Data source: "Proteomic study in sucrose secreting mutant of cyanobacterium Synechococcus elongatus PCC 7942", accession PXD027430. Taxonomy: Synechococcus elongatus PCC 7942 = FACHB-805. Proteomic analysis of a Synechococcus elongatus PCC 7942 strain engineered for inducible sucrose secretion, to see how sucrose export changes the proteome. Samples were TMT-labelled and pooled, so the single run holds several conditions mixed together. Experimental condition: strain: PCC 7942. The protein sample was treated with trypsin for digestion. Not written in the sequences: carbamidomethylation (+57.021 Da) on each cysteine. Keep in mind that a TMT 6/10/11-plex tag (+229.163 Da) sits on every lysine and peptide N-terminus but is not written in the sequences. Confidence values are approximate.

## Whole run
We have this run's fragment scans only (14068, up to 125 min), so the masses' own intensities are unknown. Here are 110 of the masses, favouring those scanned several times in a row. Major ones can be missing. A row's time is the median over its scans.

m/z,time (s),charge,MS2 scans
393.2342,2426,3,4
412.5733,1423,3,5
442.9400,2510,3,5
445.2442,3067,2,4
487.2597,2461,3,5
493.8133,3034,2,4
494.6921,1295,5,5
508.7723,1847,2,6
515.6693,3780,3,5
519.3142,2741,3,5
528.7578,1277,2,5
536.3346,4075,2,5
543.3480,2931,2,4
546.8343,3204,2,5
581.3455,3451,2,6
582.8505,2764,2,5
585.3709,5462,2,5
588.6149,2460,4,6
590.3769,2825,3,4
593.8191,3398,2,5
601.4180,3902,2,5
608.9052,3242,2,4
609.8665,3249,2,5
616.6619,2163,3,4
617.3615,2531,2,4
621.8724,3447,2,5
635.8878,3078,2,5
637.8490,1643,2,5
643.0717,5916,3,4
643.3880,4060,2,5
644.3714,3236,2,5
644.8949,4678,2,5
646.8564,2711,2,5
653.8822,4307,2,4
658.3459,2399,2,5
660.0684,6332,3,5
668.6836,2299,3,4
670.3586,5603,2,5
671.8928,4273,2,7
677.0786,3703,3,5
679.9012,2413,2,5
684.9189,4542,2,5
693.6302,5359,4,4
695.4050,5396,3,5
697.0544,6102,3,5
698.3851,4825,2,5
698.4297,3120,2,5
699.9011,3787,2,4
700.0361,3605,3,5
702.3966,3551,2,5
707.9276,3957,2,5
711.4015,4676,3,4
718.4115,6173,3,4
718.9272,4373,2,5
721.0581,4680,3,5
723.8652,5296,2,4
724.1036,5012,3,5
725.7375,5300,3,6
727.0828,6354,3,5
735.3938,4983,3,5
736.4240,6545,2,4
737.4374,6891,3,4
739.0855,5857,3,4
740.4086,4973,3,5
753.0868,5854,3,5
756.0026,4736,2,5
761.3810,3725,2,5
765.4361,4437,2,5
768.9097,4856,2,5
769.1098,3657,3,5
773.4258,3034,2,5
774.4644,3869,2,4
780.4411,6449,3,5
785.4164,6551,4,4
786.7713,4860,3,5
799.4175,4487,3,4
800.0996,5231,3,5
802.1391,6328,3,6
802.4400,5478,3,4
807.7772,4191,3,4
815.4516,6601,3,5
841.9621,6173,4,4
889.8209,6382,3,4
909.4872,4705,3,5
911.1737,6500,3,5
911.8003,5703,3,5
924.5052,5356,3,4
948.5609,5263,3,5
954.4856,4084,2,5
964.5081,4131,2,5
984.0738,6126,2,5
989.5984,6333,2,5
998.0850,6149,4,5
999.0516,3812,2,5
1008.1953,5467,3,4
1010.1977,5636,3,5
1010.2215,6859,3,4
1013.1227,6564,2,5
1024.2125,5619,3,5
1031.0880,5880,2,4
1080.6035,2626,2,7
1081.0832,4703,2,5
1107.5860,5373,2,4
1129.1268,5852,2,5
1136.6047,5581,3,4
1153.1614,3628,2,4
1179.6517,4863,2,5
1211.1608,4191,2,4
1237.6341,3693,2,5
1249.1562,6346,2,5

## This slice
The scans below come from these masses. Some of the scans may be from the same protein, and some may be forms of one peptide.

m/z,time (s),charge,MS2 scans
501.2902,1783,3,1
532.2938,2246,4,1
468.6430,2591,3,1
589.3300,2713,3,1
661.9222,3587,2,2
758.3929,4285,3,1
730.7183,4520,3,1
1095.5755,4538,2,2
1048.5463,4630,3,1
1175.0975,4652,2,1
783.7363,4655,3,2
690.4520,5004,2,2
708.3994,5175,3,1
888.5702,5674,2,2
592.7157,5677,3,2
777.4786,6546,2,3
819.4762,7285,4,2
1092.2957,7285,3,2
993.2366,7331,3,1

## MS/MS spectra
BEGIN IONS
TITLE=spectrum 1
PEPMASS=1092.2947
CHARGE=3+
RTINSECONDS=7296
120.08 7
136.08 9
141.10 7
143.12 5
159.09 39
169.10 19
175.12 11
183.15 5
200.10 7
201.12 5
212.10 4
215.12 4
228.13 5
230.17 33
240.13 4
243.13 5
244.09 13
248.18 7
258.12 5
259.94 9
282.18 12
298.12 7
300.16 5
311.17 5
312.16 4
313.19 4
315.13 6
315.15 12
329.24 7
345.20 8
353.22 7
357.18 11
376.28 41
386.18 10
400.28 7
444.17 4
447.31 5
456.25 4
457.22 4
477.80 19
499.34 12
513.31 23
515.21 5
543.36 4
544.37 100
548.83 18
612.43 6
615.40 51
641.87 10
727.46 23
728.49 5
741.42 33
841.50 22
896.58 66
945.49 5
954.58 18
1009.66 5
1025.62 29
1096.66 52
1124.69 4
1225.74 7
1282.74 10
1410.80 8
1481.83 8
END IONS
Proposed peptide: VAVLDGGLAAWQAIGGELVTDIPAIAPAK, 99%
Protein: 3-mercaptopyruvate sulfurtransferase (Synpcc7942_2427, Q31KG2)
Peak annotations:
| m/z | ion |
|---|---|
| 141.10 | int PA-CO |
| 159.09 | imm(W) |
| 169.10 | int PA |
| 200.10 | int QA |
| 201.12 | int VT |
| 228.13 | int GGL |
| 230.17 | whole tag |
| 240.13 | int APA |
| 243.13 | int EL |
| 244.09 | int GGE |
| 258.12 | int AW |
| 282.18 | int IPA |
| 300.16 | int GEL |
| 313.19 | int QAI |
| 315.15 | int WQ |
| 329.24 | b1 |
| 353.22 | int PAIA |
| 357.18 | int IGGE |
| 376.28 | y1 |
| 386.18 | int AWQ |
| 400.28 | b2 |
| 447.31 | y2 |
| 457.22 | int AAWQ |
| 499.34 | b3 |
| 544.37 | y3 |
| 612.43 | b4 |
| 615.40 | y4 |
| 727.46 | b5 |
| 728.49 | y5 |
| 841.50 | b7 |
| 896.58 | y7 |
| 954.58 | b8 |
| 1009.66 | y8 |
| 1025.62 | b9 |
| 1096.66 | b10 |
| 1124.69 | y9 |
| 1225.74 | y10 |
| 1282.74 | b11 |
| 1410.80 | b12 |
| 1481.83 | b13 |

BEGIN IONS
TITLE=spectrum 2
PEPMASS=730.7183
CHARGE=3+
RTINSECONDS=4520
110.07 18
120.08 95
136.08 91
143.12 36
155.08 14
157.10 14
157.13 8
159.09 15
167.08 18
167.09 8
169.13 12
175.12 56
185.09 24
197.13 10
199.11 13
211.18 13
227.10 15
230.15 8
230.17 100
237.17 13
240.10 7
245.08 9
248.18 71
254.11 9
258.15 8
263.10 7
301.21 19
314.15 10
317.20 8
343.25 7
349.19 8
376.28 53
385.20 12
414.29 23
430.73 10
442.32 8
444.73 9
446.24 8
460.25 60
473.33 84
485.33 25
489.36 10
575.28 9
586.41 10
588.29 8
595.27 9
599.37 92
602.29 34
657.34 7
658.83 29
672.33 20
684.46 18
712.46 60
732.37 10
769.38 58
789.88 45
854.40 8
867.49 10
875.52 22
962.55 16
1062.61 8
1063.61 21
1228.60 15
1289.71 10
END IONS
Proposed peptide: AIANLYSPSFQPPDGLDR, 99%
Protein: Nuclear transport factor 2 family protein (Synpcc7942_2311, Q31KS8)
Peak annotations:
| m/z | ion |
|---|---|
| 120.08 | imm(F) |
| 136.08 | imm(Y) |
| 157.10 | int SP-CO |
| 167.08 | int SP-H2O |
| 175.12 | y1 |
| 185.09 | int SP |
| 230.17 | whole tag |
| 301.21 | b1 |
| 385.20 | y7++ |
| 414.29 | b2 |
| 460.25 | y4 |
| 485.33 | b3 |
| 575.28 | y5 |
| 595.27 | int PPDGLD |
| 599.37 | b4 |
| 672.33 | y6 |
| 684.46 | a5 |
| 712.46 | b5 |
| 769.38 | y7 |
| 875.52 | b6 |
| 962.55 | b7 |
| 1228.60 | y11 |

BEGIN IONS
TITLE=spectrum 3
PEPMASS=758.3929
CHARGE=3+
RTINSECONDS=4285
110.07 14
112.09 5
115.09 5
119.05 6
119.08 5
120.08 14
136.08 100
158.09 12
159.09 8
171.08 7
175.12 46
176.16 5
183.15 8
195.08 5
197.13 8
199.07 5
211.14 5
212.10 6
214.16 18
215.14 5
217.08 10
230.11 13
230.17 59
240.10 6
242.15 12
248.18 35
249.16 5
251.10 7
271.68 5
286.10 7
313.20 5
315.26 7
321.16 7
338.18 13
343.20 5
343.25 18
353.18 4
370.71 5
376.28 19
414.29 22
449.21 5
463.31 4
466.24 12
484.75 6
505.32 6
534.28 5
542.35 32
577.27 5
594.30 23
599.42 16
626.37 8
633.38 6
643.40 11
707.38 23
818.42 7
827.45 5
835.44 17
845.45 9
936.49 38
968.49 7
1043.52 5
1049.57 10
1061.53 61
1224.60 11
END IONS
Proposed peptide: LAQTDSTDYLTQLQQYR, 99%
Protein: DRTGG domain-containing protein (Synpcc7942_0863, Q31PX6)
Peak annotations:
| m/z | ion |
|---|---|
| 112.09 | imm(R-NH3) |
| 136.08 | imm(Y) |
| 158.09 | y1-NH3 |
| 175.12 | y1 |
| 197.13 | int LT-H2O |
| 199.07 | int TD-H2O |
| 212.10 | int QT-H2O |
| 214.16 | int QL-CO |
| 215.14 | int LT |
| 217.08 | int TD |
| 230.11 | int QT |
| 230.17 | whole tag |
| 242.15 | int QL |
| 315.26 | a1 |
| 321.16 | y2-NH3 |
| 338.18 | y2 |
| 343.20 | int LTQ |
| 343.25 | b1 |
| 414.29 | b2 |
| 449.21 | y3-NH3 |
| 466.24 | y3 |
| 542.35 | b3 |
| 577.27 | y4-NH3 |
| 594.30 | y4 |
| 626.37 | b4-NH3 |
| 643.40 | b4 |
| 707.38 | y5 |
| 818.42 | y6-NH3 |
| 827.45 | b6-H2O |
| 835.44 | y6 |
| 845.45 | b6 |
| 936.49 | y7 |
| 1043.52 | b8-H2O |
| 1049.57 | y8 |
| 1061.53 | b8 |
| 1224.60 | b9 |

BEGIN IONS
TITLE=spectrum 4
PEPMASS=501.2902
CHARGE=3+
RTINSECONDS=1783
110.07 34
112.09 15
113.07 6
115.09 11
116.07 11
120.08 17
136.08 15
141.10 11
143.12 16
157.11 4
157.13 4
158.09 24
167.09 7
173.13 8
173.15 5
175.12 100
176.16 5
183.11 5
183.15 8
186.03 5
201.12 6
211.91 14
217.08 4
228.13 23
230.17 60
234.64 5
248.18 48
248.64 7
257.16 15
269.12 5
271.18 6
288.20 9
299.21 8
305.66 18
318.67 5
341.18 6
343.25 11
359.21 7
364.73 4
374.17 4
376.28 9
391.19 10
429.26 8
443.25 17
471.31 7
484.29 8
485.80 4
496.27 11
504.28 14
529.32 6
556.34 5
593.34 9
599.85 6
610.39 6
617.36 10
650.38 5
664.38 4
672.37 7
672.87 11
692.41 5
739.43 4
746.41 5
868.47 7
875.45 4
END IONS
Proposed peptide: LQREEILSER, 99%
Protein: Nuclear transport factor 2 family protein (Synpcc7942_2311, Q31KS8)
Peak annotations:
| m/z | ion |
|---|---|
| 112.09 | imm(R-NH3) |
| 157.11 | y1-H2O |
| 158.09 | y1-NH3 |
| 175.12 | y1 |
| 230.17 | whole tag |
| 343.25 | b1 |
| 374.17 | y3-NH3 |
| 391.19 | y3 |
| 443.25 | b5++ |
| 471.31 | b2 |
| 504.28 | y4 |
| 556.34 | b7++ |
| 599.85 | b8++ |
| 610.39 | b3-NH3 |
| 617.36 | y5 |
| 664.38 | b9++ |
| 739.43 | b4-NH3 |
| 746.41 | y6 |
| 868.47 | b5-NH3 |
| 875.45 | y7 |

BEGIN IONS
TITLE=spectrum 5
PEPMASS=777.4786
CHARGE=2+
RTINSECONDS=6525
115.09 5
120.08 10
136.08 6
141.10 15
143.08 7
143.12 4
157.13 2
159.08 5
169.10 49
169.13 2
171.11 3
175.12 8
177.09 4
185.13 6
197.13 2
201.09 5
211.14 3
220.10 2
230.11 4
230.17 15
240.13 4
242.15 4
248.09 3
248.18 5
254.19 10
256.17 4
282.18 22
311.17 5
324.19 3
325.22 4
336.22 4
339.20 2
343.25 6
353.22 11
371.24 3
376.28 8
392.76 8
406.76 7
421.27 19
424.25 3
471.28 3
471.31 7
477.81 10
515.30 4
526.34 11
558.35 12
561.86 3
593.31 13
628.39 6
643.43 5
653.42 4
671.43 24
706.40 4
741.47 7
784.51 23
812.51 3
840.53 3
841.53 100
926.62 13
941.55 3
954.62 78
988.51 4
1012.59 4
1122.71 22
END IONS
Proposed peptide: LQSLLGLPAIAAAS, 99%
Protein: DRTGG domain-containing protein (Synpcc7942_0863, Q31PX6)
Peak annotations:
| m/z | ion |
|---|---|
| 115.09 | int AA-CO |
| 141.10 | int PA-CO |
| 143.08 | int AA |
| 143.12 | int LG-CO |
| 157.13 | int AI-CO |
| 159.08 | y2-H2O |
| 169.10 | int PA |
| 171.11 | int LG |
| 177.09 | y2 |
| 185.13 | int AI |
| 211.14 | int LP |
| 230.11 | y3-H2O |
| 230.17 | whole tag |
| 256.17 | int AIA |
| 282.18 | int LPA |
| 339.20 | int GLPA |
| 343.25 | b1 |
| 353.22 | int PAIA |
| 424.25 | int PAIAA |
| 471.31 | b2 |
| 558.35 | b3 |
| 643.43 | a4 |
| 653.42 | b4-H2O |
| 671.43 | b4 |
| 784.51 | b5 |
| 841.53 | b6 |
| 926.62 | a7 |
| 954.62 | b7 |
| 1122.71 | b9 |

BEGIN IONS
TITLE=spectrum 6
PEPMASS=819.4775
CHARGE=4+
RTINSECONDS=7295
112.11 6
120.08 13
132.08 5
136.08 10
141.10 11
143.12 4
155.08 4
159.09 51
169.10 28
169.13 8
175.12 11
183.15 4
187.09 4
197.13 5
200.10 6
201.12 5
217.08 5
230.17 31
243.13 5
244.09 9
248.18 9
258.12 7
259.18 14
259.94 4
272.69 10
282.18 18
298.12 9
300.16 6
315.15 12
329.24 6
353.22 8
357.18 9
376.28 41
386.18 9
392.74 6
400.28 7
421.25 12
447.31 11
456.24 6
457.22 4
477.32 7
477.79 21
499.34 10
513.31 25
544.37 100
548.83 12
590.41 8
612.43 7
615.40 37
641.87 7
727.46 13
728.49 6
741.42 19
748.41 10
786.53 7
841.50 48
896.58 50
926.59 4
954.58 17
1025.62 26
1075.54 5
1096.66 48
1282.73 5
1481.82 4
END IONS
The same neutral mass as scan 1, in a different charge state and at about the same time. The peaks in common include that scan's b10, b11, y1, y2, y3, y4, y5 and y7.
Proposed peptide: VAVLDGGLAAWQAIGGELVTDIPAIAPAK, 99%
Protein: 3-mercaptopyruvate sulfurtransferase (Synpcc7942_2427, Q31KG2)
Peak annotations:
| m/z | ion |
|---|---|
| 141.10 | int PA-CO |
| 159.09 | imm(W) |
| 169.10 | int PA |
| 200.10 | int QA |
| 201.12 | int VT |
| 217.08 | int TD |
| 230.17 | whole tag |
| 243.13 | int EL |
| 244.09 | int GGE |
| 258.12 | int AW |
| 272.69 | y3++ |
| 282.18 | int IPA |
| 300.16 | int GEL |
| 315.15 | int WQ |
| 329.24 | b1 |
| 353.22 | int PAIA |
| 357.18 | int IGGE |
| 376.28 | y1 |
| 386.18 | int AWQ |
| 400.28 | b2 |
| 447.31 | y2 |
| 457.22 | int AAWQ |
| 499.34 | b3 |
| 544.37 | y3 |
| 612.43 | b4 |
| 615.40 | y4 |
| 727.46 | b5 |
| 728.49 | y5 |
| 841.50 | b7 |
| 896.58 | y7 |
| 926.59 | a8 |
| 954.58 | b8 |
| 1025.62 | b9 |
| 1096.66 | b10 |
| 1282.73 | b11 |

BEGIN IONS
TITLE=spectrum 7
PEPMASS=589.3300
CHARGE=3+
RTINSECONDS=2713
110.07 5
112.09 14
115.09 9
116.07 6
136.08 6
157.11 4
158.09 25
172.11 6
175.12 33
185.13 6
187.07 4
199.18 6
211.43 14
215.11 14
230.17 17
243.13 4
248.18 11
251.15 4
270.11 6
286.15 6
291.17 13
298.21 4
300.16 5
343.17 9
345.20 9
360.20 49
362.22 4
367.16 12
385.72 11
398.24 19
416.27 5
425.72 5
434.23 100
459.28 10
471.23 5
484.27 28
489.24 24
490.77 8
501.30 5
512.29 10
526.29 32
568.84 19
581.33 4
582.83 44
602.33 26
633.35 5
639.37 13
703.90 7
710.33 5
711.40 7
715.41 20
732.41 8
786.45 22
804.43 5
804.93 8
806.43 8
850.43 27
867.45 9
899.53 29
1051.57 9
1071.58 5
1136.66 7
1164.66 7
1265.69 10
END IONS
Proposed peptide: DRPPGDIALIEGAGR, 99%
Protein: DRTGG domain-containing protein (Synpcc7942_0863, Q31PX6)
Peak annotations:
| m/z | ion |
|---|---|
| 112.09 | imm(R-NH3) |
| 157.11 | y1-H2O |
| 158.09 | y1-NH3 |
| 175.12 | y1 |
| 185.13 | int IA |
| 187.07 | int EG |
| 215.11 | y2-NH3 |
| 230.17 | whole tag |
| 243.13 | int IE |
| 251.15 | b2++ |
| 270.11 | int PGD |
| 286.15 | y3-NH3 |
| 291.17 | b3-NH3++ |
| 298.21 | int IAL |
| 300.16 | int DIA |
| 343.17 | y4-NH3 |
| 345.20 | b1 |
| 360.20 | y4 |
| 367.16 | int PPGD |
| 425.72 | b6-NH3++ |
| 434.23 | b6++ |
| 471.23 | y5-H2O |
| 484.27 | b2-NH3 |
| 489.24 | y5 |
| 490.77 | b7++ |
| 501.30 | b2 |
| 526.29 | b8++ |
| 581.33 | b3-NH3 |
| 582.83 | b9++ |
| 602.33 | y6 |
| 633.35 | y13++ |
| 639.37 | b10++ |
| 703.90 | b11++ |
| 711.40 | y14++ |
| 715.41 | y7 |
| 732.41 | b12++ |
| 786.45 | y8 |
| 850.43 | b6-NH3 |
| 867.45 | b6 |
| 899.53 | y9 |
| 1051.57 | b8 |
| 1071.58 | y11 |
| 1136.66 | a9 |
| 1164.66 | b9 |
| 1265.69 | y13 |

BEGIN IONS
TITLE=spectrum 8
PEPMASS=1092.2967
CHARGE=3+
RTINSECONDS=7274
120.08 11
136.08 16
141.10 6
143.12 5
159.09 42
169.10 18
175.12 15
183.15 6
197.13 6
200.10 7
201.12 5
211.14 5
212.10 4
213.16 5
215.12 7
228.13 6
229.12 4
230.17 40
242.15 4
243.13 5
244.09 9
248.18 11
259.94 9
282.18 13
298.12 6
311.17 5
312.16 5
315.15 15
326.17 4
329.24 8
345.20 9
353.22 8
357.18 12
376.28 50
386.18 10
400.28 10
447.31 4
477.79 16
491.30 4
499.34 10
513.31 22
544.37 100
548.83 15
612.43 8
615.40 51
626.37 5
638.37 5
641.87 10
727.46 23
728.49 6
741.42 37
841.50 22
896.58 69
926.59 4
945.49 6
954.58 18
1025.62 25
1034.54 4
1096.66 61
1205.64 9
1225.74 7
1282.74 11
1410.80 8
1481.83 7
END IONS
The same precursor as scan 1 and at about the same time. The peaks in common include that scan's b13, y1, y2, y3, y4, y5, y7 and y10.
Proposed peptide: VAVLDGGLAAWQAIGGELVTDIPAIAPAK, 99%
Protein: 3-mercaptopyruvate sulfurtransferase (Synpcc7942_2427, Q31KG2)
Peak annotations:
| m/z | ion |
|---|---|
| 141.10 | int PA-CO |
| 159.09 | imm(W) |
| 169.10 | int PA |
| 183.15 | int IP-CO |
| 200.10 | int QA |
| 201.12 | int VT |
| 211.14 | int IP |
| 213.16 | int VL |
| 228.13 | int GGL |
| 229.12 | int LD |
| 230.17 | whole tag |
| 242.15 | int GLA |
| 243.13 | int EL |
| 244.09 | int GGE |
| 282.18 | int IPA |
| 315.15 | int WQ |
| 326.17 | int DIP |
| 329.24 | b1 |
| 353.22 | int PAIA |
| 357.18 | int IGGE |
| 376.28 | y1 |
| 386.18 | int AWQ |
| 400.28 | b2 |
| 447.31 | y2 |
| 499.34 | b3 |
| 544.37 | y3 |
| 612.43 | b4 |
| 615.40 | y4 |
| 727.46 | b5 |
| 728.49 | y5 |
| 841.50 | b7 |
| 896.58 | y7 |
| 926.59 | a8 |
| 954.58 | b8 |
| 1025.62 | b9 |
| 1096.66 | b10 |
| 1225.74 | y10 |
| 1282.74 | b11 |
| 1410.80 | b12 |
| 1481.83 | b13 |

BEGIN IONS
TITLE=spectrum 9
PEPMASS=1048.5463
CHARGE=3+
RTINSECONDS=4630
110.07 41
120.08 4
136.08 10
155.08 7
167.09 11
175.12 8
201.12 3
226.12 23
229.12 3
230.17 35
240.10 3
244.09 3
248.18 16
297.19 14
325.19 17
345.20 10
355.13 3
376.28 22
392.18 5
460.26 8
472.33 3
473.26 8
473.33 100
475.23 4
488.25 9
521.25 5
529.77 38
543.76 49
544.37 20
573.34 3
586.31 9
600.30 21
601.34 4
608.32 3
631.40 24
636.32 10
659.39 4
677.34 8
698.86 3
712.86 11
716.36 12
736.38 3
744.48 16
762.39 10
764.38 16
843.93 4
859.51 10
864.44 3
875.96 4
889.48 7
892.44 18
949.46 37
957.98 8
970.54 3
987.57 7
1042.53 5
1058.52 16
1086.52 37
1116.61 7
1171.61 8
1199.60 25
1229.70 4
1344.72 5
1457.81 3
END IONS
Proposed peptide: DQYQQGHLPGAVYLDLEQDLSAPK, 90%
Protein: 3-mercaptopyruvate sulfurtransferase (Synpcc7942_2427, Q31KG2)
Peak annotations:
| m/z | ion |
|---|---|
| 110.07 | imm(H) |
| 136.08 | imm(Y) |
| 155.08 | int PG |
| 201.12 | int LS |
| 226.12 | int PGA |
| 229.12 | int LD |
| 230.17 | whole tag |
| 244.09 | int QD |
| 325.19 | int PGAV |
| 345.20 | b1 |
| 376.28 | y1 |
| 392.18 | int YLD |
| 473.26 | b2 |
| 473.33 | y2 |
| 488.25 | int PGAVY |
| 543.76 | b7++ |
| 544.37 | y3 |
| 600.30 | b8++ |
| 601.34 | int PGAVYL |
| 608.32 | a3 |
| 631.40 | y4 |
| 636.32 | b3 |
| 677.34 | b10++ |
| 712.86 | b11++ |
| 736.38 | a4 |
| 744.48 | y5 |
| 762.39 | b12++ |
| 764.38 | b4 |
| 843.93 | b13++ |
| 859.51 | y6 |
| 864.44 | a5 |
| 892.44 | b5 |
| 949.46 | b6 |
| 957.98 | b15++ |
| 970.54 | y7-NH3 |
| 987.57 | y7 |
| 1058.52 | a7 |
| 1086.52 | b7 |
| 1116.61 | y8 |
| 1171.61 | a8 |
| 1199.60 | b8 |
| 1229.70 | y9 |
| 1344.72 | y10 |
| 1457.81 | y11 |

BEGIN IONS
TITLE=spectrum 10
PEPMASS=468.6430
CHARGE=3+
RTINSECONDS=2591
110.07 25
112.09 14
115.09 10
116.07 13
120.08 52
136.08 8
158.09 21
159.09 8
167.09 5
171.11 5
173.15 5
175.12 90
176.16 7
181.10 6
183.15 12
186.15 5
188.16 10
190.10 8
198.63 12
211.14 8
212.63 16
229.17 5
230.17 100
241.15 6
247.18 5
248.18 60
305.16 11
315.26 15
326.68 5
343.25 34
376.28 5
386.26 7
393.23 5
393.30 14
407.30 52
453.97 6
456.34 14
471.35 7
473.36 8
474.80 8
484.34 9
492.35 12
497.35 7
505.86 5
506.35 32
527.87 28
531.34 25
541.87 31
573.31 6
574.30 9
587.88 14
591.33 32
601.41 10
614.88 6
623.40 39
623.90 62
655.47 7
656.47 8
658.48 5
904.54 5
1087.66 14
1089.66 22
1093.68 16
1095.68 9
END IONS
Proposed peptide: LLKPTAFR, 99%
Protein: Nuclear transport factor 2 family protein (Synpcc7942_2311, Q31KS8)
Peak annotations:
| m/z | ion |
|---|---|
| 112.09 | imm(R-NH3) |
| 120.08 | imm(F) |
| 158.09 | y1-NH3 |
| 175.12 | y1 |
| 230.17 | whole tag |
| 305.16 | y2-NH3 |
| 315.26 | a1 |
| 343.25 | b1 |
| 393.23 | y3 |
| 407.30 | b3++ |
| 456.34 | b2 |
| 474.80 | y6++ |
| 497.35 | b5-H2O++ |
| 506.35 | b5++ |
| 531.34 | y7++ |
| 541.87 | b6++ |
| 573.31 | y5-H2O |
| 574.30 | y5-NH3 |
| 591.33 | y5 |

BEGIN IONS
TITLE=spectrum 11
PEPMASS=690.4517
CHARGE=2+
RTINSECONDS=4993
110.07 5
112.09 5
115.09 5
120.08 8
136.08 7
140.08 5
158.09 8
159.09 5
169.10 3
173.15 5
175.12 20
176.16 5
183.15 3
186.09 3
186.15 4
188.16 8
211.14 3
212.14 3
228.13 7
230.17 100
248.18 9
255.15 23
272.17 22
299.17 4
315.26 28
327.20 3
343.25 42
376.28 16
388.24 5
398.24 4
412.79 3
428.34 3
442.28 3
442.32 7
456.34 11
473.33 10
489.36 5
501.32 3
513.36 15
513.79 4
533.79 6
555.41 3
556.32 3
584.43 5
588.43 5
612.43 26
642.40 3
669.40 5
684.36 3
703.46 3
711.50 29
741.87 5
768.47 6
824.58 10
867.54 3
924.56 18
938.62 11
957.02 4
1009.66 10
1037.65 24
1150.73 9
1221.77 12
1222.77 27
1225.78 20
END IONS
Proposed peptide: LLGVVLNAVPR, 99%
Protein: DRTGG domain-containing protein (Synpcc7942_0863, Q31PX6)
Peak annotations:
| m/z | ion |
|---|---|
| 112.09 | imm(R-NH3) |
| 158.09 | y1-NH3 |
| 175.12 | y1 |
| 186.09 | int NA |
| 228.13 | int LN |
| 230.17 | whole tag |
| 255.15 | y2-NH3 |
| 272.17 | y2 |
| 299.17 | int LNA |
| 315.26 | a1 |
| 327.20 | int VLN |
| 343.25 | b1 |
| 398.24 | int VLNA |
| 428.34 | a2 |
| 442.28 | y4 |
| 456.34 | b2 |
| 513.36 | b3 |
| 556.32 | y5 |
| 584.43 | a4 |
| 612.43 | b4 |
| 669.40 | y6 |
| 711.50 | b5 |
| 768.47 | y7 |
| 824.58 | b6 |
| 867.54 | y8 |
| 924.56 | y9 |
| 938.62 | b7 |
| 1009.66 | b8 |
| 1037.65 | y10 |

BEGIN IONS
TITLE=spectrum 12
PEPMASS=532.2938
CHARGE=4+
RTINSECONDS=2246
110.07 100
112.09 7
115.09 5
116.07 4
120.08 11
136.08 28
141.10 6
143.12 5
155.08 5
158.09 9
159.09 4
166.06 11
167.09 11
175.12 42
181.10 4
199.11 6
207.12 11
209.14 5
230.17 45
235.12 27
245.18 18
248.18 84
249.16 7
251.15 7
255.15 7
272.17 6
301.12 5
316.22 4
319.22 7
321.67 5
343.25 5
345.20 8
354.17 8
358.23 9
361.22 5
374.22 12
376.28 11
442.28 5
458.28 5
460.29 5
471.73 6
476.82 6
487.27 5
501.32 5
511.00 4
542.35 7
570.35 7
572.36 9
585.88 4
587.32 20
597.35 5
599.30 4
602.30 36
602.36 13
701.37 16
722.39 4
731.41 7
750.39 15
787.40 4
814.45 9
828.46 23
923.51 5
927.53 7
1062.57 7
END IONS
Proposed peptide: QEDVLLHPHPEGTGLVR, 99%
Protein: ABC-type quaternary amine transporter (Synpcc7942_1406, Q31ND3)
Peak annotations:
| m/z | ion |
|---|---|
| 110.07 | imm(H) |
| 112.09 | imm(R-NH3) |
| 158.09 | y1-NH3 |
| 175.12 | y1 |
| 230.17 | whole tag |
| 358.23 | b1 |
| 487.27 | b2 |
| 602.30 | b3 |
| 602.36 | y6 |
| 701.37 | b4 |
| 731.41 | y7 |
| 814.45 | b5 |
| 828.46 | y8 |
| 927.53 | b6 |
| 1062.57 | y10 |

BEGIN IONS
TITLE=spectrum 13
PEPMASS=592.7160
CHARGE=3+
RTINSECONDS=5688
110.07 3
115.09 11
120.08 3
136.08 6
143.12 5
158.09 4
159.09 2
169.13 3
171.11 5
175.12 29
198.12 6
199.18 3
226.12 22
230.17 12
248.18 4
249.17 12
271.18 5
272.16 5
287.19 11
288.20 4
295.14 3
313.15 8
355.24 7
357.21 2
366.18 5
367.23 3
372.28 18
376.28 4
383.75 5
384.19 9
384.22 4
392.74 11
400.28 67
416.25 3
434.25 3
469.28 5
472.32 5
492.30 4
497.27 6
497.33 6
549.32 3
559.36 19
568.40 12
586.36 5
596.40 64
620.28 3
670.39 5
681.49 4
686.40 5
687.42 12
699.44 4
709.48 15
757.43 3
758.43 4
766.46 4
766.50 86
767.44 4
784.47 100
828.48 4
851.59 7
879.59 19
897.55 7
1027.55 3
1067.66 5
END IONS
Proposed peptide: GIPVLGLLPQSALLR, 99%
Protein: DRTGG domain-containing protein (Synpcc7942_0863, Q31PX6)
Peak annotations:
| m/z | ion |
|---|---|
| 143.12 | int LG-CO |
| 158.09 | y1-NH3 |
| 171.11 | int LG |
| 175.12 | y1 |
| 198.12 | int PQ-CO |
| 226.12 | int PQ |
| 230.17 | whole tag |
| 271.18 | y2-NH3 |
| 272.16 | int SAL |
| 287.19 | b1 |
| 288.20 | y2 |
| 295.14 | int PQS-H2O |
| 313.15 | int PQS |
| 367.23 | int PVLG |
| 372.28 | a2 |
| 384.19 | int PQSA |
| 384.22 | y7-NH3++ |
| 392.74 | y7++ |
| 400.28 | b2 |
| 472.32 | y4 |
| 497.27 | int PQSAL |
| 497.33 | b3 |
| 559.36 | y5 |
| 568.40 | a4 |
| 596.40 | b4 |
| 670.39 | y6-NH3 |
| 681.49 | a5 |
| 687.42 | y6 |
| 709.48 | b5 |
| 766.46 | y7-H2O |
| 766.50 | b6 |
| 767.44 | y7-NH3 |
| 784.47 | y7 |
| 851.59 | a7 |
| 879.59 | b7 |
| 897.55 | y8 |
| 1067.66 | y10 |
Probably mixed in: WLGLEPQL/2 at m/z 592.85, with y3 357.21, b3 586.36, b4 699.44, b5 828.48

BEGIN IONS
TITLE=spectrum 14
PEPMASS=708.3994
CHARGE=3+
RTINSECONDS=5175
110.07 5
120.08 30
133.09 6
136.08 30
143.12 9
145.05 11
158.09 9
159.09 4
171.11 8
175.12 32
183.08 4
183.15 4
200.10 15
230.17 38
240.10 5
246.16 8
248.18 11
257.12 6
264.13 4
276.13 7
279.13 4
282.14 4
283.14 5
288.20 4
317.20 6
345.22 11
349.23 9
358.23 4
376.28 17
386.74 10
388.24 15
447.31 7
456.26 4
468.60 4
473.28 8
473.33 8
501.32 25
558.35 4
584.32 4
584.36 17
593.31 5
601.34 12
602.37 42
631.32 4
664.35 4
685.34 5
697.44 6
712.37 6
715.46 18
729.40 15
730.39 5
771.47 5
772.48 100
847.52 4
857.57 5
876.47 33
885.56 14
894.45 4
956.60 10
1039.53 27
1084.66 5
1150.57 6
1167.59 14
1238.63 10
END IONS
Proposed peptide: SALTLGIAQYFQQQGLR, 99%
Protein: DRTGG domain-containing protein (Synpcc7942_0863, Q31PX6)
Peak annotations:
| m/z | ion |
|---|---|
| 120.08 | imm(F) |
| 136.08 | imm(Y) |
| 143.12 | int LG-CO |
| 158.09 | y1-NH3 |
| 171.11 | int LG |
| 175.12 | y1 |
| 200.10 | int AQ |
| 230.17 | whole tag |
| 257.12 | int QQ |
| 276.13 | int FQ |
| 288.20 | y2 |
| 317.20 | b1 |
| 345.22 | y3 |
| 388.24 | b2 |
| 456.26 | y4-NH3 |
| 473.28 | y4 |
| 473.33 | a3 |
| 501.32 | b3 |
| 584.32 | y5-NH3 |
| 584.36 | b4-H2O |
| 601.34 | y5 |
| 602.37 | b4 |
| 697.44 | b5-H2O |
| 712.37 | y6-NH3 |
| 715.46 | b5 |
| 729.40 | y6 |
| 772.48 | b6 |
| 857.57 | a7 |
| 876.47 | y7 |
| 885.56 | b7 |
| 956.60 | b8 |
| 1039.53 | y8 |
| 1084.66 | b9 |
| 1150.57 | y9-NH3 |
| 1167.59 | y9 |
| 1238.63 | y10 |

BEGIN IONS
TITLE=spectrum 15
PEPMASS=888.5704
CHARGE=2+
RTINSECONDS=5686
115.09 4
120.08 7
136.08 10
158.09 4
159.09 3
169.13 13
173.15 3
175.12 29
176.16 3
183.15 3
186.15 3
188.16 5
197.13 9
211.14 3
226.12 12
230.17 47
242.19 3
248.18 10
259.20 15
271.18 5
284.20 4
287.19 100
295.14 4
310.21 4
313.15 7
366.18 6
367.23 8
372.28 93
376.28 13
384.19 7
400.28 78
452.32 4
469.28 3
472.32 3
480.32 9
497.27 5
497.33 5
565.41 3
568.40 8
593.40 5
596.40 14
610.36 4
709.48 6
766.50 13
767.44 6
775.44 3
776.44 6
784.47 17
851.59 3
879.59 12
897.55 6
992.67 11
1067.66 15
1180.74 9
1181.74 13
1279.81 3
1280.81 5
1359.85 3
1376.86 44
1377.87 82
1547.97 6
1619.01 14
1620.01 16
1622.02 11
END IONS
The same neutral mass as scan 13, in a different charge state and at about the same time. Recurring here: that scan's b5, b6, b7, y1, y4, y7, y8 and y10.
Proposed peptide: GIPVLGLLPQSALLR, 99%
Protein: DRTGG domain-containing protein (Synpcc7942_0863, Q31PX6)
Peak annotations:
| m/z | ion |
|---|---|
| 158.09 | y1-NH3 |
| 169.13 | int PV-CO |
| 175.12 | y1 |
| 183.15 | int IP-CO |
| 197.13 | int PV |
| 211.14 | int IP |
| 226.12 | int PQ |
| 230.17 | whole tag |
| 259.20 | a1 |
| 271.18 | y2-NH3 |
| 284.20 | int LGL |
| 287.19 | b1 |
| 295.14 | int PQS-H2O |
| 310.21 | int IPV |
| 313.15 | int PQS |
| 367.23 | int PVLG |
| 372.28 | a2 |
| 384.19 | int PQSA |
| 400.28 | b2 |
| 472.32 | y4 |
| 480.32 | int PVLGL |
| 497.27 | int PQSAL |
| 497.33 | b3 |
| 568.40 | a4 |
| 593.40 | int PVLGLL |
| 596.40 | b4 |
| 610.36 | int PQSALL |
| 709.48 | b5 |
| 766.50 | b6 |
| 767.44 | y7-NH3 |
| 784.47 | y7 |
| 851.59 | a7 |
| 879.59 | b7 |
| 897.55 | y8 |
| 992.67 | b8 |
| 1067.66 | y10 |
| 1180.74 | y11 |
| 1181.74 | y11 isotope |
| 1279.81 | y12 |
| 1280.81 | y12 isotope |
| 1376.86 | y13 |

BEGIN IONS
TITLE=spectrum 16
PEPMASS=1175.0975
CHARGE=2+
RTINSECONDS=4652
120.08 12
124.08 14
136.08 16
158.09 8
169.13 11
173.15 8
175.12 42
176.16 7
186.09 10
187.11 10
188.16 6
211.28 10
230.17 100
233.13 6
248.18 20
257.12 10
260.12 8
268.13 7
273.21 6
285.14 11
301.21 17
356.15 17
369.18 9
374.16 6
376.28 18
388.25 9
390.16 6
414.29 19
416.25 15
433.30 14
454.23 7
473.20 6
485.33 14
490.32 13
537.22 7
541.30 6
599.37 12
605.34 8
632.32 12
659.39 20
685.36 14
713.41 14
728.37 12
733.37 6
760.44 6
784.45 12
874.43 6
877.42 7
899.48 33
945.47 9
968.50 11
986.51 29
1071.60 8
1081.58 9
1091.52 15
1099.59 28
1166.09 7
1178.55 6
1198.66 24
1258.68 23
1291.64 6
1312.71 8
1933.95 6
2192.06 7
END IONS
Proposed peptide: WSETGSVDSLLAAQQSLGDR, 99%
Protein: DRTGG domain-containing protein (Synpcc7942_0863, Q31PX6)
Peak annotations:
| m/z | ion |
|---|---|
| 158.09 | y1-NH3 |
| 175.12 | y1 |
| 230.17 | whole tag |
| 388.25 | a1 |
| 416.25 | b1 |
| 632.32 | b3 |
| 728.37 | y14-NH3++ |
| 733.37 | b4 |
| 874.43 | y8 |
| 877.42 | b6 |
| 945.47 | y9 |
| 1091.52 | b8 |
| 1166.09 | precursor-H2O++ |
| 1178.55 | b9 |
| 1258.68 | y12 |
| 1291.64 | b10 |
| 1933.95 | y19 |

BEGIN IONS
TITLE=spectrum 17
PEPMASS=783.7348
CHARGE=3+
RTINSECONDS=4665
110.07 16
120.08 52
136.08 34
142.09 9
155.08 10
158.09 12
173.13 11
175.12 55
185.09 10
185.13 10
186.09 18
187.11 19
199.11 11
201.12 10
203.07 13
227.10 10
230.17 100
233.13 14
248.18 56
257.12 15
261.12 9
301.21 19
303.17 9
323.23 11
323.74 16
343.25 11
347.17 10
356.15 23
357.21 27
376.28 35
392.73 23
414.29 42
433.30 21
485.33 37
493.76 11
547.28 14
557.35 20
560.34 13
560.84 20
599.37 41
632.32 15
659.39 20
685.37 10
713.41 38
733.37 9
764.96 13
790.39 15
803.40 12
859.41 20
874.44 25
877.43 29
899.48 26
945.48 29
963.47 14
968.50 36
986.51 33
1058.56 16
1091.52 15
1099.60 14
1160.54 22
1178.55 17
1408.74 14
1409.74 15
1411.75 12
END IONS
Same neutral mass as scan 16, in a different charge state and at about the same time. Recurring here: scan 16's b3, b4, b6, b8, b9, y1, y8 and y9.
Proposed peptide: WSETGSVDSLLAAQQSLGDR, 99%
Protein: DRTGG domain-containing protein (Synpcc7942_0863, Q31PX6)
Peak annotations:
| m/z | ion |
|---|---|
| 158.09 | y1-NH3 |
| 175.12 | y1 |
| 230.17 | whole tag |
| 347.17 | y3 |
| 547.28 | y5 |
| 632.32 | b3 |
| 733.37 | b4 |
| 790.39 | b5 |
| 803.40 | y7 |
| 859.41 | b6-H2O |
| 874.44 | y8 |
| 877.43 | b6 |
| 945.48 | y9 |
| 1058.56 | y10 |
| 1091.52 | b8 |
| 1160.54 | b9-H2O |
| 1178.55 | b9 |

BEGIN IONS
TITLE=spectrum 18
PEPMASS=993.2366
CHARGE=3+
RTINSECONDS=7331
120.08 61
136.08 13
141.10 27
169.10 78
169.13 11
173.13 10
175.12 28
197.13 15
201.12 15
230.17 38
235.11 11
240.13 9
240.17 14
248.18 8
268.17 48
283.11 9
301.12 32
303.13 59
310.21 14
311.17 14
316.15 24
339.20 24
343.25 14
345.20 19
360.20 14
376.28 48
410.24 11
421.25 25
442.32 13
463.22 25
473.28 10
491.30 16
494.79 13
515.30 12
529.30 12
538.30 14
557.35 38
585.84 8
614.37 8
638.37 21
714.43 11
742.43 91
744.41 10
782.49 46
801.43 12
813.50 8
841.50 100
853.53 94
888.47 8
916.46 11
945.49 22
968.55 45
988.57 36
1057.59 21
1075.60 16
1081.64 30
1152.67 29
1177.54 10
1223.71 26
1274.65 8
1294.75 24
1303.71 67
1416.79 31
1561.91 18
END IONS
Proposed peptide: LVDGQVFSLDLPAVAAALDAPVLLANR, 99%
Protein: DRTGG domain-containing protein (Synpcc7942_0863, Q31PX6)
Peak annotations:
| m/z | ion |
|---|---|
| 120.08 | imm(F) |
| 141.10 | int PA-CO |
| 169.10 | int PA |
| 169.13 | int PV-CO |
| 173.13 | int SL-CO |
| 175.12 | y1 |
| 197.13 | int PV |
| 201.12 | int SL |
| 230.17 | whole tag |
| 235.11 | int FS |
| 268.17 | int PAV |
| 310.21 | int PVL |
| 316.15 | int SLD |
| 339.20 | int PAVA |
| 343.25 | b1 |
| 360.20 | y3 |
| 410.24 | int PAVAA |
| 442.32 | b2 |
| 463.22 | int FSLD |
| 473.28 | y4 |
| 557.35 | b3 |
| 614.37 | b4 |
| 714.43 | a5 |
| 742.43 | b5 |
| 782.49 | y7 |
| 813.50 | a6 |
| 841.50 | b6 |
| 853.53 | y8 |
| 968.55 | y9 |
| 988.57 | b7 |
| 1057.59 | b8-H2O |
| 1075.60 | b8 |
| 1081.64 | y10 |
| 1152.67 | y11 |
| 1223.71 | y12 |
| 1294.75 | y13 |
| 1303.71 | b10 |
| 1416.79 | b11 |
| 1561.91 | y16 |

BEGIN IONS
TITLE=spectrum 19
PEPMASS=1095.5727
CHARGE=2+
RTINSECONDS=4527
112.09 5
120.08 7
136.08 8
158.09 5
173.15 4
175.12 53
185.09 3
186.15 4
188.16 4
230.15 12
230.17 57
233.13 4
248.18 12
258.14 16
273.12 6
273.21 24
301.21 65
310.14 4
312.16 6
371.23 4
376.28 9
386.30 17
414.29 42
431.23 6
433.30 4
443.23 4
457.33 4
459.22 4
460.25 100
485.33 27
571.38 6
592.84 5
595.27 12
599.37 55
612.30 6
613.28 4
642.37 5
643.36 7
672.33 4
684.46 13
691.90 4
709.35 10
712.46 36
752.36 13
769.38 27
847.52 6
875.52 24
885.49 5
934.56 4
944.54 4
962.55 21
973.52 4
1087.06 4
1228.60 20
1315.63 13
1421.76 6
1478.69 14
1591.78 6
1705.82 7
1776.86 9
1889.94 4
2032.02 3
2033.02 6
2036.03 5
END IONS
The same neutral mass as scan 2, at another charge and at about the same time. The peaks in common include that scan's b5, b6, b7, y1, y4, y6, y7 and y11.
Proposed peptide: AIANLYSPSFQPPDGLDR, 99%
Protein: Nuclear transport factor 2 family protein (Synpcc7942_2311, Q31KS8)
Peak annotations:
| m/z | ion |
|---|---|
| 112.09 | imm(R-NH3) |
| 120.08 | imm(F) |
| 136.08 | imm(Y) |
| 158.09 | y1-NH3 |
| 175.12 | y1 |
| 185.09 | int SP |
| 230.17 | whole tag |
| 273.12 | y2-NH3 |
| 273.21 | a1 |
| 301.21 | b1 |
| 310.14 | int PPD |
| 386.30 | a2 |
| 414.29 | b2 |
| 443.23 | y4-NH3 |
| 457.33 | a3 |
| 460.25 | y4 |
| 485.33 | b3 |
| 571.38 | a4 |
| 595.27 | int PPDGLD |
| 599.37 | b4 |
| 672.33 | y6 |
| 684.46 | a5 |
| 712.46 | b5 |
| 752.36 | y7-NH3 |
| 769.38 | y7 |
| 847.52 | a6 |
| 875.52 | b6 |
| 934.56 | a7 |
| 944.54 | b7-H2O |
| 962.55 | b7 |
| 1087.06 | precursor-NH3++ |
| 1228.60 | y11 |
| 1315.63 | y12 |
| 1421.76 | b11 |
| 1478.69 | y13 |
| 1591.78 | y14 |
| 1705.82 | y15 |
| 1776.86 | y16 |
| 1889.94 | y17 |

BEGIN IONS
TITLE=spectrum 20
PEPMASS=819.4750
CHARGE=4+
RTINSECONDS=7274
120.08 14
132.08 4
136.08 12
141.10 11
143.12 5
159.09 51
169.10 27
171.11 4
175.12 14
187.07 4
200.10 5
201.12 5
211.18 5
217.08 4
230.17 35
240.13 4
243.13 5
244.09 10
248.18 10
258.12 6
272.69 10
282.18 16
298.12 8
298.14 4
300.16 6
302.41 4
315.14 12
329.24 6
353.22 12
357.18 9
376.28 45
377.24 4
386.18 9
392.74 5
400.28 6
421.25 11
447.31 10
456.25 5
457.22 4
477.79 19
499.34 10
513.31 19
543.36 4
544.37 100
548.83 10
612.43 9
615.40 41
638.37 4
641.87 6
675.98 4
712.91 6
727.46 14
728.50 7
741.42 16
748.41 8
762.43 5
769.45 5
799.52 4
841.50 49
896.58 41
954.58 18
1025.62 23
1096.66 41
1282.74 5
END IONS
The same neutral mass as scan 8, at another charge and at about the same time. Shared peaks include scan 8's b9, b10, b11, y1, y2, y3, y4 and y7.
Proposed peptide: VAVLDGGLAAWQAIGGELVTDIPAIAPAK, 99%
Protein: 3-mercaptopyruvate sulfurtransferase (Synpcc7942_2427, Q31KG2)
Peak annotations:
| m/z | ion |
|---|---|
| 141.10 | int PA-CO |
| 143.12 | int AV-CO |
| 159.09 | imm(W) |
| 169.10 | int PA |
| 171.11 | int AV |
| 187.07 | int GE |
| 200.10 | int QA |
| 201.12 | int VT |
| 217.08 | int TD |
| 230.17 | whole tag |
| 240.13 | int APA |
| 243.13 | int EL |
| 244.09 | int GGE |
| 258.12 | int AW |
| 272.69 | y3++ |
| 282.18 | int IPA |
| 300.16 | int GEL |
| 315.14 | int WQ |
| 329.24 | b1 |
| 353.22 | int PAIA |
| 357.18 | int IGGE |
| 376.28 | y1 |
| 386.18 | int AWQ |
| 400.28 | b2 |
| 447.31 | y2 |
| 457.22 | int AAWQ |
| 499.34 | b3 |
| 544.37 | y3 |
| 612.43 | b4 |
| 615.40 | y4 |
| 727.46 | b5 |
| 799.52 | y6 |
| 841.50 | b7 |
| 896.58 | y7 |
| 954.58 | b8 |
| 1025.62 | b9 |
| 1096.66 | b10 |
| 1282.74 | b11 |

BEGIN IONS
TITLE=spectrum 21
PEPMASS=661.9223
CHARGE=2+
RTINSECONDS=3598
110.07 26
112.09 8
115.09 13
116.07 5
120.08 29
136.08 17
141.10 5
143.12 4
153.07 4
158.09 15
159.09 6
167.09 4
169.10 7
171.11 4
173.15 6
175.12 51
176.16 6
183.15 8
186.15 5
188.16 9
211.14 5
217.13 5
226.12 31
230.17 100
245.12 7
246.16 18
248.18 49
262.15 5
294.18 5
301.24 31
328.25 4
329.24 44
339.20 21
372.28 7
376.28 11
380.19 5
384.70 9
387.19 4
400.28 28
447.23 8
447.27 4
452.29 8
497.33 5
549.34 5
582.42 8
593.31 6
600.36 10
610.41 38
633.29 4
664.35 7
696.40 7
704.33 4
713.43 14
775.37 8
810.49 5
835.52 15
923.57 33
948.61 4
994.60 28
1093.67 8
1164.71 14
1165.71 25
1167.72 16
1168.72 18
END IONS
Proposed peptide: VAPLPQIISR, 99%
Protein: DRTGG domain-containing protein (Synpcc7942_0863, Q31PX6)
Peak annotations:
| m/z | ion |
|---|---|
| 112.09 | imm(R-NH3) |
| 158.09 | y1-NH3 |
| 175.12 | y1 |
| 230.17 | whole tag |
| 245.12 | y2-NH3 |
| 262.15 | y2 |
| 301.24 | a1 |
| 329.24 | b1 |
| 339.20 | int LPQ |
| 372.28 | a2 |
| 400.28 | b2 |
| 452.29 | int LPQI |
| 497.33 | b3 |
| 549.34 | int PLPQI |
| 582.42 | a4 |
| 610.41 | b4 |
| 696.40 | y6-NH3 |
| 713.43 | y6 |
| 835.52 | b6 |
| 923.57 | y8 |
| 948.61 | b7 |
| 994.60 | y9 |

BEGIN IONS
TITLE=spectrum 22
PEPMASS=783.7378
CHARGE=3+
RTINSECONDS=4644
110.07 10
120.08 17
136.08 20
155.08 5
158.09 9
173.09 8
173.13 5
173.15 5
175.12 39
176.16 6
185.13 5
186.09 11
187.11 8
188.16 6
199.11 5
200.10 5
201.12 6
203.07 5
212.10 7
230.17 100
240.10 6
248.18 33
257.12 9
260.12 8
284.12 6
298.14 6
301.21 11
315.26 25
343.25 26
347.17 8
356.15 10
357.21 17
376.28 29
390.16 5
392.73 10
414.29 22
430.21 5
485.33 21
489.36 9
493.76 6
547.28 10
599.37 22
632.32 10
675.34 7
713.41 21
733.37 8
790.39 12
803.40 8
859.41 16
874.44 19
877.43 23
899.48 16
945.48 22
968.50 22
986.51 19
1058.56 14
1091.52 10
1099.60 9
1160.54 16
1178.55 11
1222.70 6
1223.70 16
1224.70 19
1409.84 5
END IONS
The same precursor as scan 17 and at about the same time. The peaks in common include that scan's b9, y1, y3, y5, y7, y8, y9 and y10.
Proposed peptide: WSETGSVDSLLAAQQSLGDR, 99%
Protein: DRTGG domain-containing protein (Synpcc7942_0863, Q31PX6)
Peak annotations:
| m/z | ion |
|---|---|
| 158.09 | y1-NH3 |
| 175.12 | y1 |
| 230.17 | whole tag |
| 347.17 | y3 |
| 547.28 | y5 |
| 632.32 | b3 |
| 675.34 | y6 |
| 733.37 | b4 |
| 790.39 | b5 |
| 803.40 | y7 |
| 859.41 | b6-H2O |
| 874.44 | y8 |
| 877.43 | b6 |
| 945.48 | y9 |
| 1058.56 | y10 |
| 1091.52 | b8 |
| 1160.54 | b9-H2O |
| 1178.55 | b9 |

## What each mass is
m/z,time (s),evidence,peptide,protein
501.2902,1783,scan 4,LQREEILSER,Nuclear transport factor 2 family protein (Q31KS8)
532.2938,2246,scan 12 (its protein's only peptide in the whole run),QEDVLLHPHPEGTGLVR,ABC-type quaternary amine transporter (Q31ND3) (rests on one peptide)
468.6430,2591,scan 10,LLKPTAFR,Nuclear transport factor 2 family protein (Q31KS8)
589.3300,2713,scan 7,DRPPGDIALIEGAGR,DRTGG domain-containing protein (Q31PX6)
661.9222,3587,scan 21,VAPLPQIISR,DRTGG domain-containing protein (Q31PX6)
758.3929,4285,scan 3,LAQTDSTDYLTQLQQYR,DRTGG domain-containing protein (Q31PX6)
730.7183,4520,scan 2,AIANLYSPSFQPPDGLDR,Nuclear transport factor 2 family protein (Q31KS8)
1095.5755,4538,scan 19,AIANLYSPSFQPPDGLDR,Nuclear transport factor 2 family protein (Q31KS8)
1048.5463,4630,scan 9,DQYQQGHLPGAVYLDLEQDLSAPK,3-mercaptopyruvate sulfurtransferase (Q31KG2)
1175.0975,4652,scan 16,WSETGSVDSLLAAQQSLGDR,DRTGG domain-containing protein (Q31PX6)
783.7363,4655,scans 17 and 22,WSETGSVDSLLAAQQSLGDR,DRTGG domain-containing protein (Q31PX6)
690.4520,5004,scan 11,LLGVVLNAVPR,DRTGG domain-containing protein (Q31PX6)
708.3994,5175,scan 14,SALTLGIAQYFQQQGLR,DRTGG domain-containing protein (Q31PX6)
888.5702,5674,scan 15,GIPVLGLLPQSALLR,DRTGG domain-containing protein (Q31PX6)
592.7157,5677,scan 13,GIPVLGLLPQSALLR,DRTGG domain-containing protein (Q31PX6)
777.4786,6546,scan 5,LQSLLGLPAIAAAS,DRTGG domain-containing protein (Q31PX6)
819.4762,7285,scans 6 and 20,VAVLDGGLAAWQAIGGELVTDIPAIAPAK,3-mercaptopyruvate sulfurtransferase (Q31KG2)
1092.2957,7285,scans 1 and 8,VAVLDGGLAAWQAIGGELVTDIPAIAPAK,3-mercaptopyruvate sulfurtransferase (Q31KG2)
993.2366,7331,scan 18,LVDGQVFSLDLPAVAAALDAPVLLANR,DRTGG domain-containing protein (Q31PX6)

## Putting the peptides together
- Scans 1, 6, 8, 9 and 20: 2 peptides of 3-mercaptopyruvate sulfurtransferase (Synpcc7942_2427, Q31KG2). These scans cover residues 37-60 and 118-146 of its 280 residues.
- Scans 2, 4, 10 and 19: 3 peptides of Nuclear transport factor 2 family protein (Synpcc7942_2311, Q31KS8). These scans cover residues 51-68, 137-146 and 201-208 of its 259 residues.
- Scans 3, 5, 7, 11, 13, 14, 15, 16, 17, 18, 21 and 22: 9 peptides of DRTGG domain-containing protein (Synpcc7942_0863, Q31PX6). These scans cover residues 46-62, 119-208, 226-240, 318-327 and 380-393 of its 393 residues.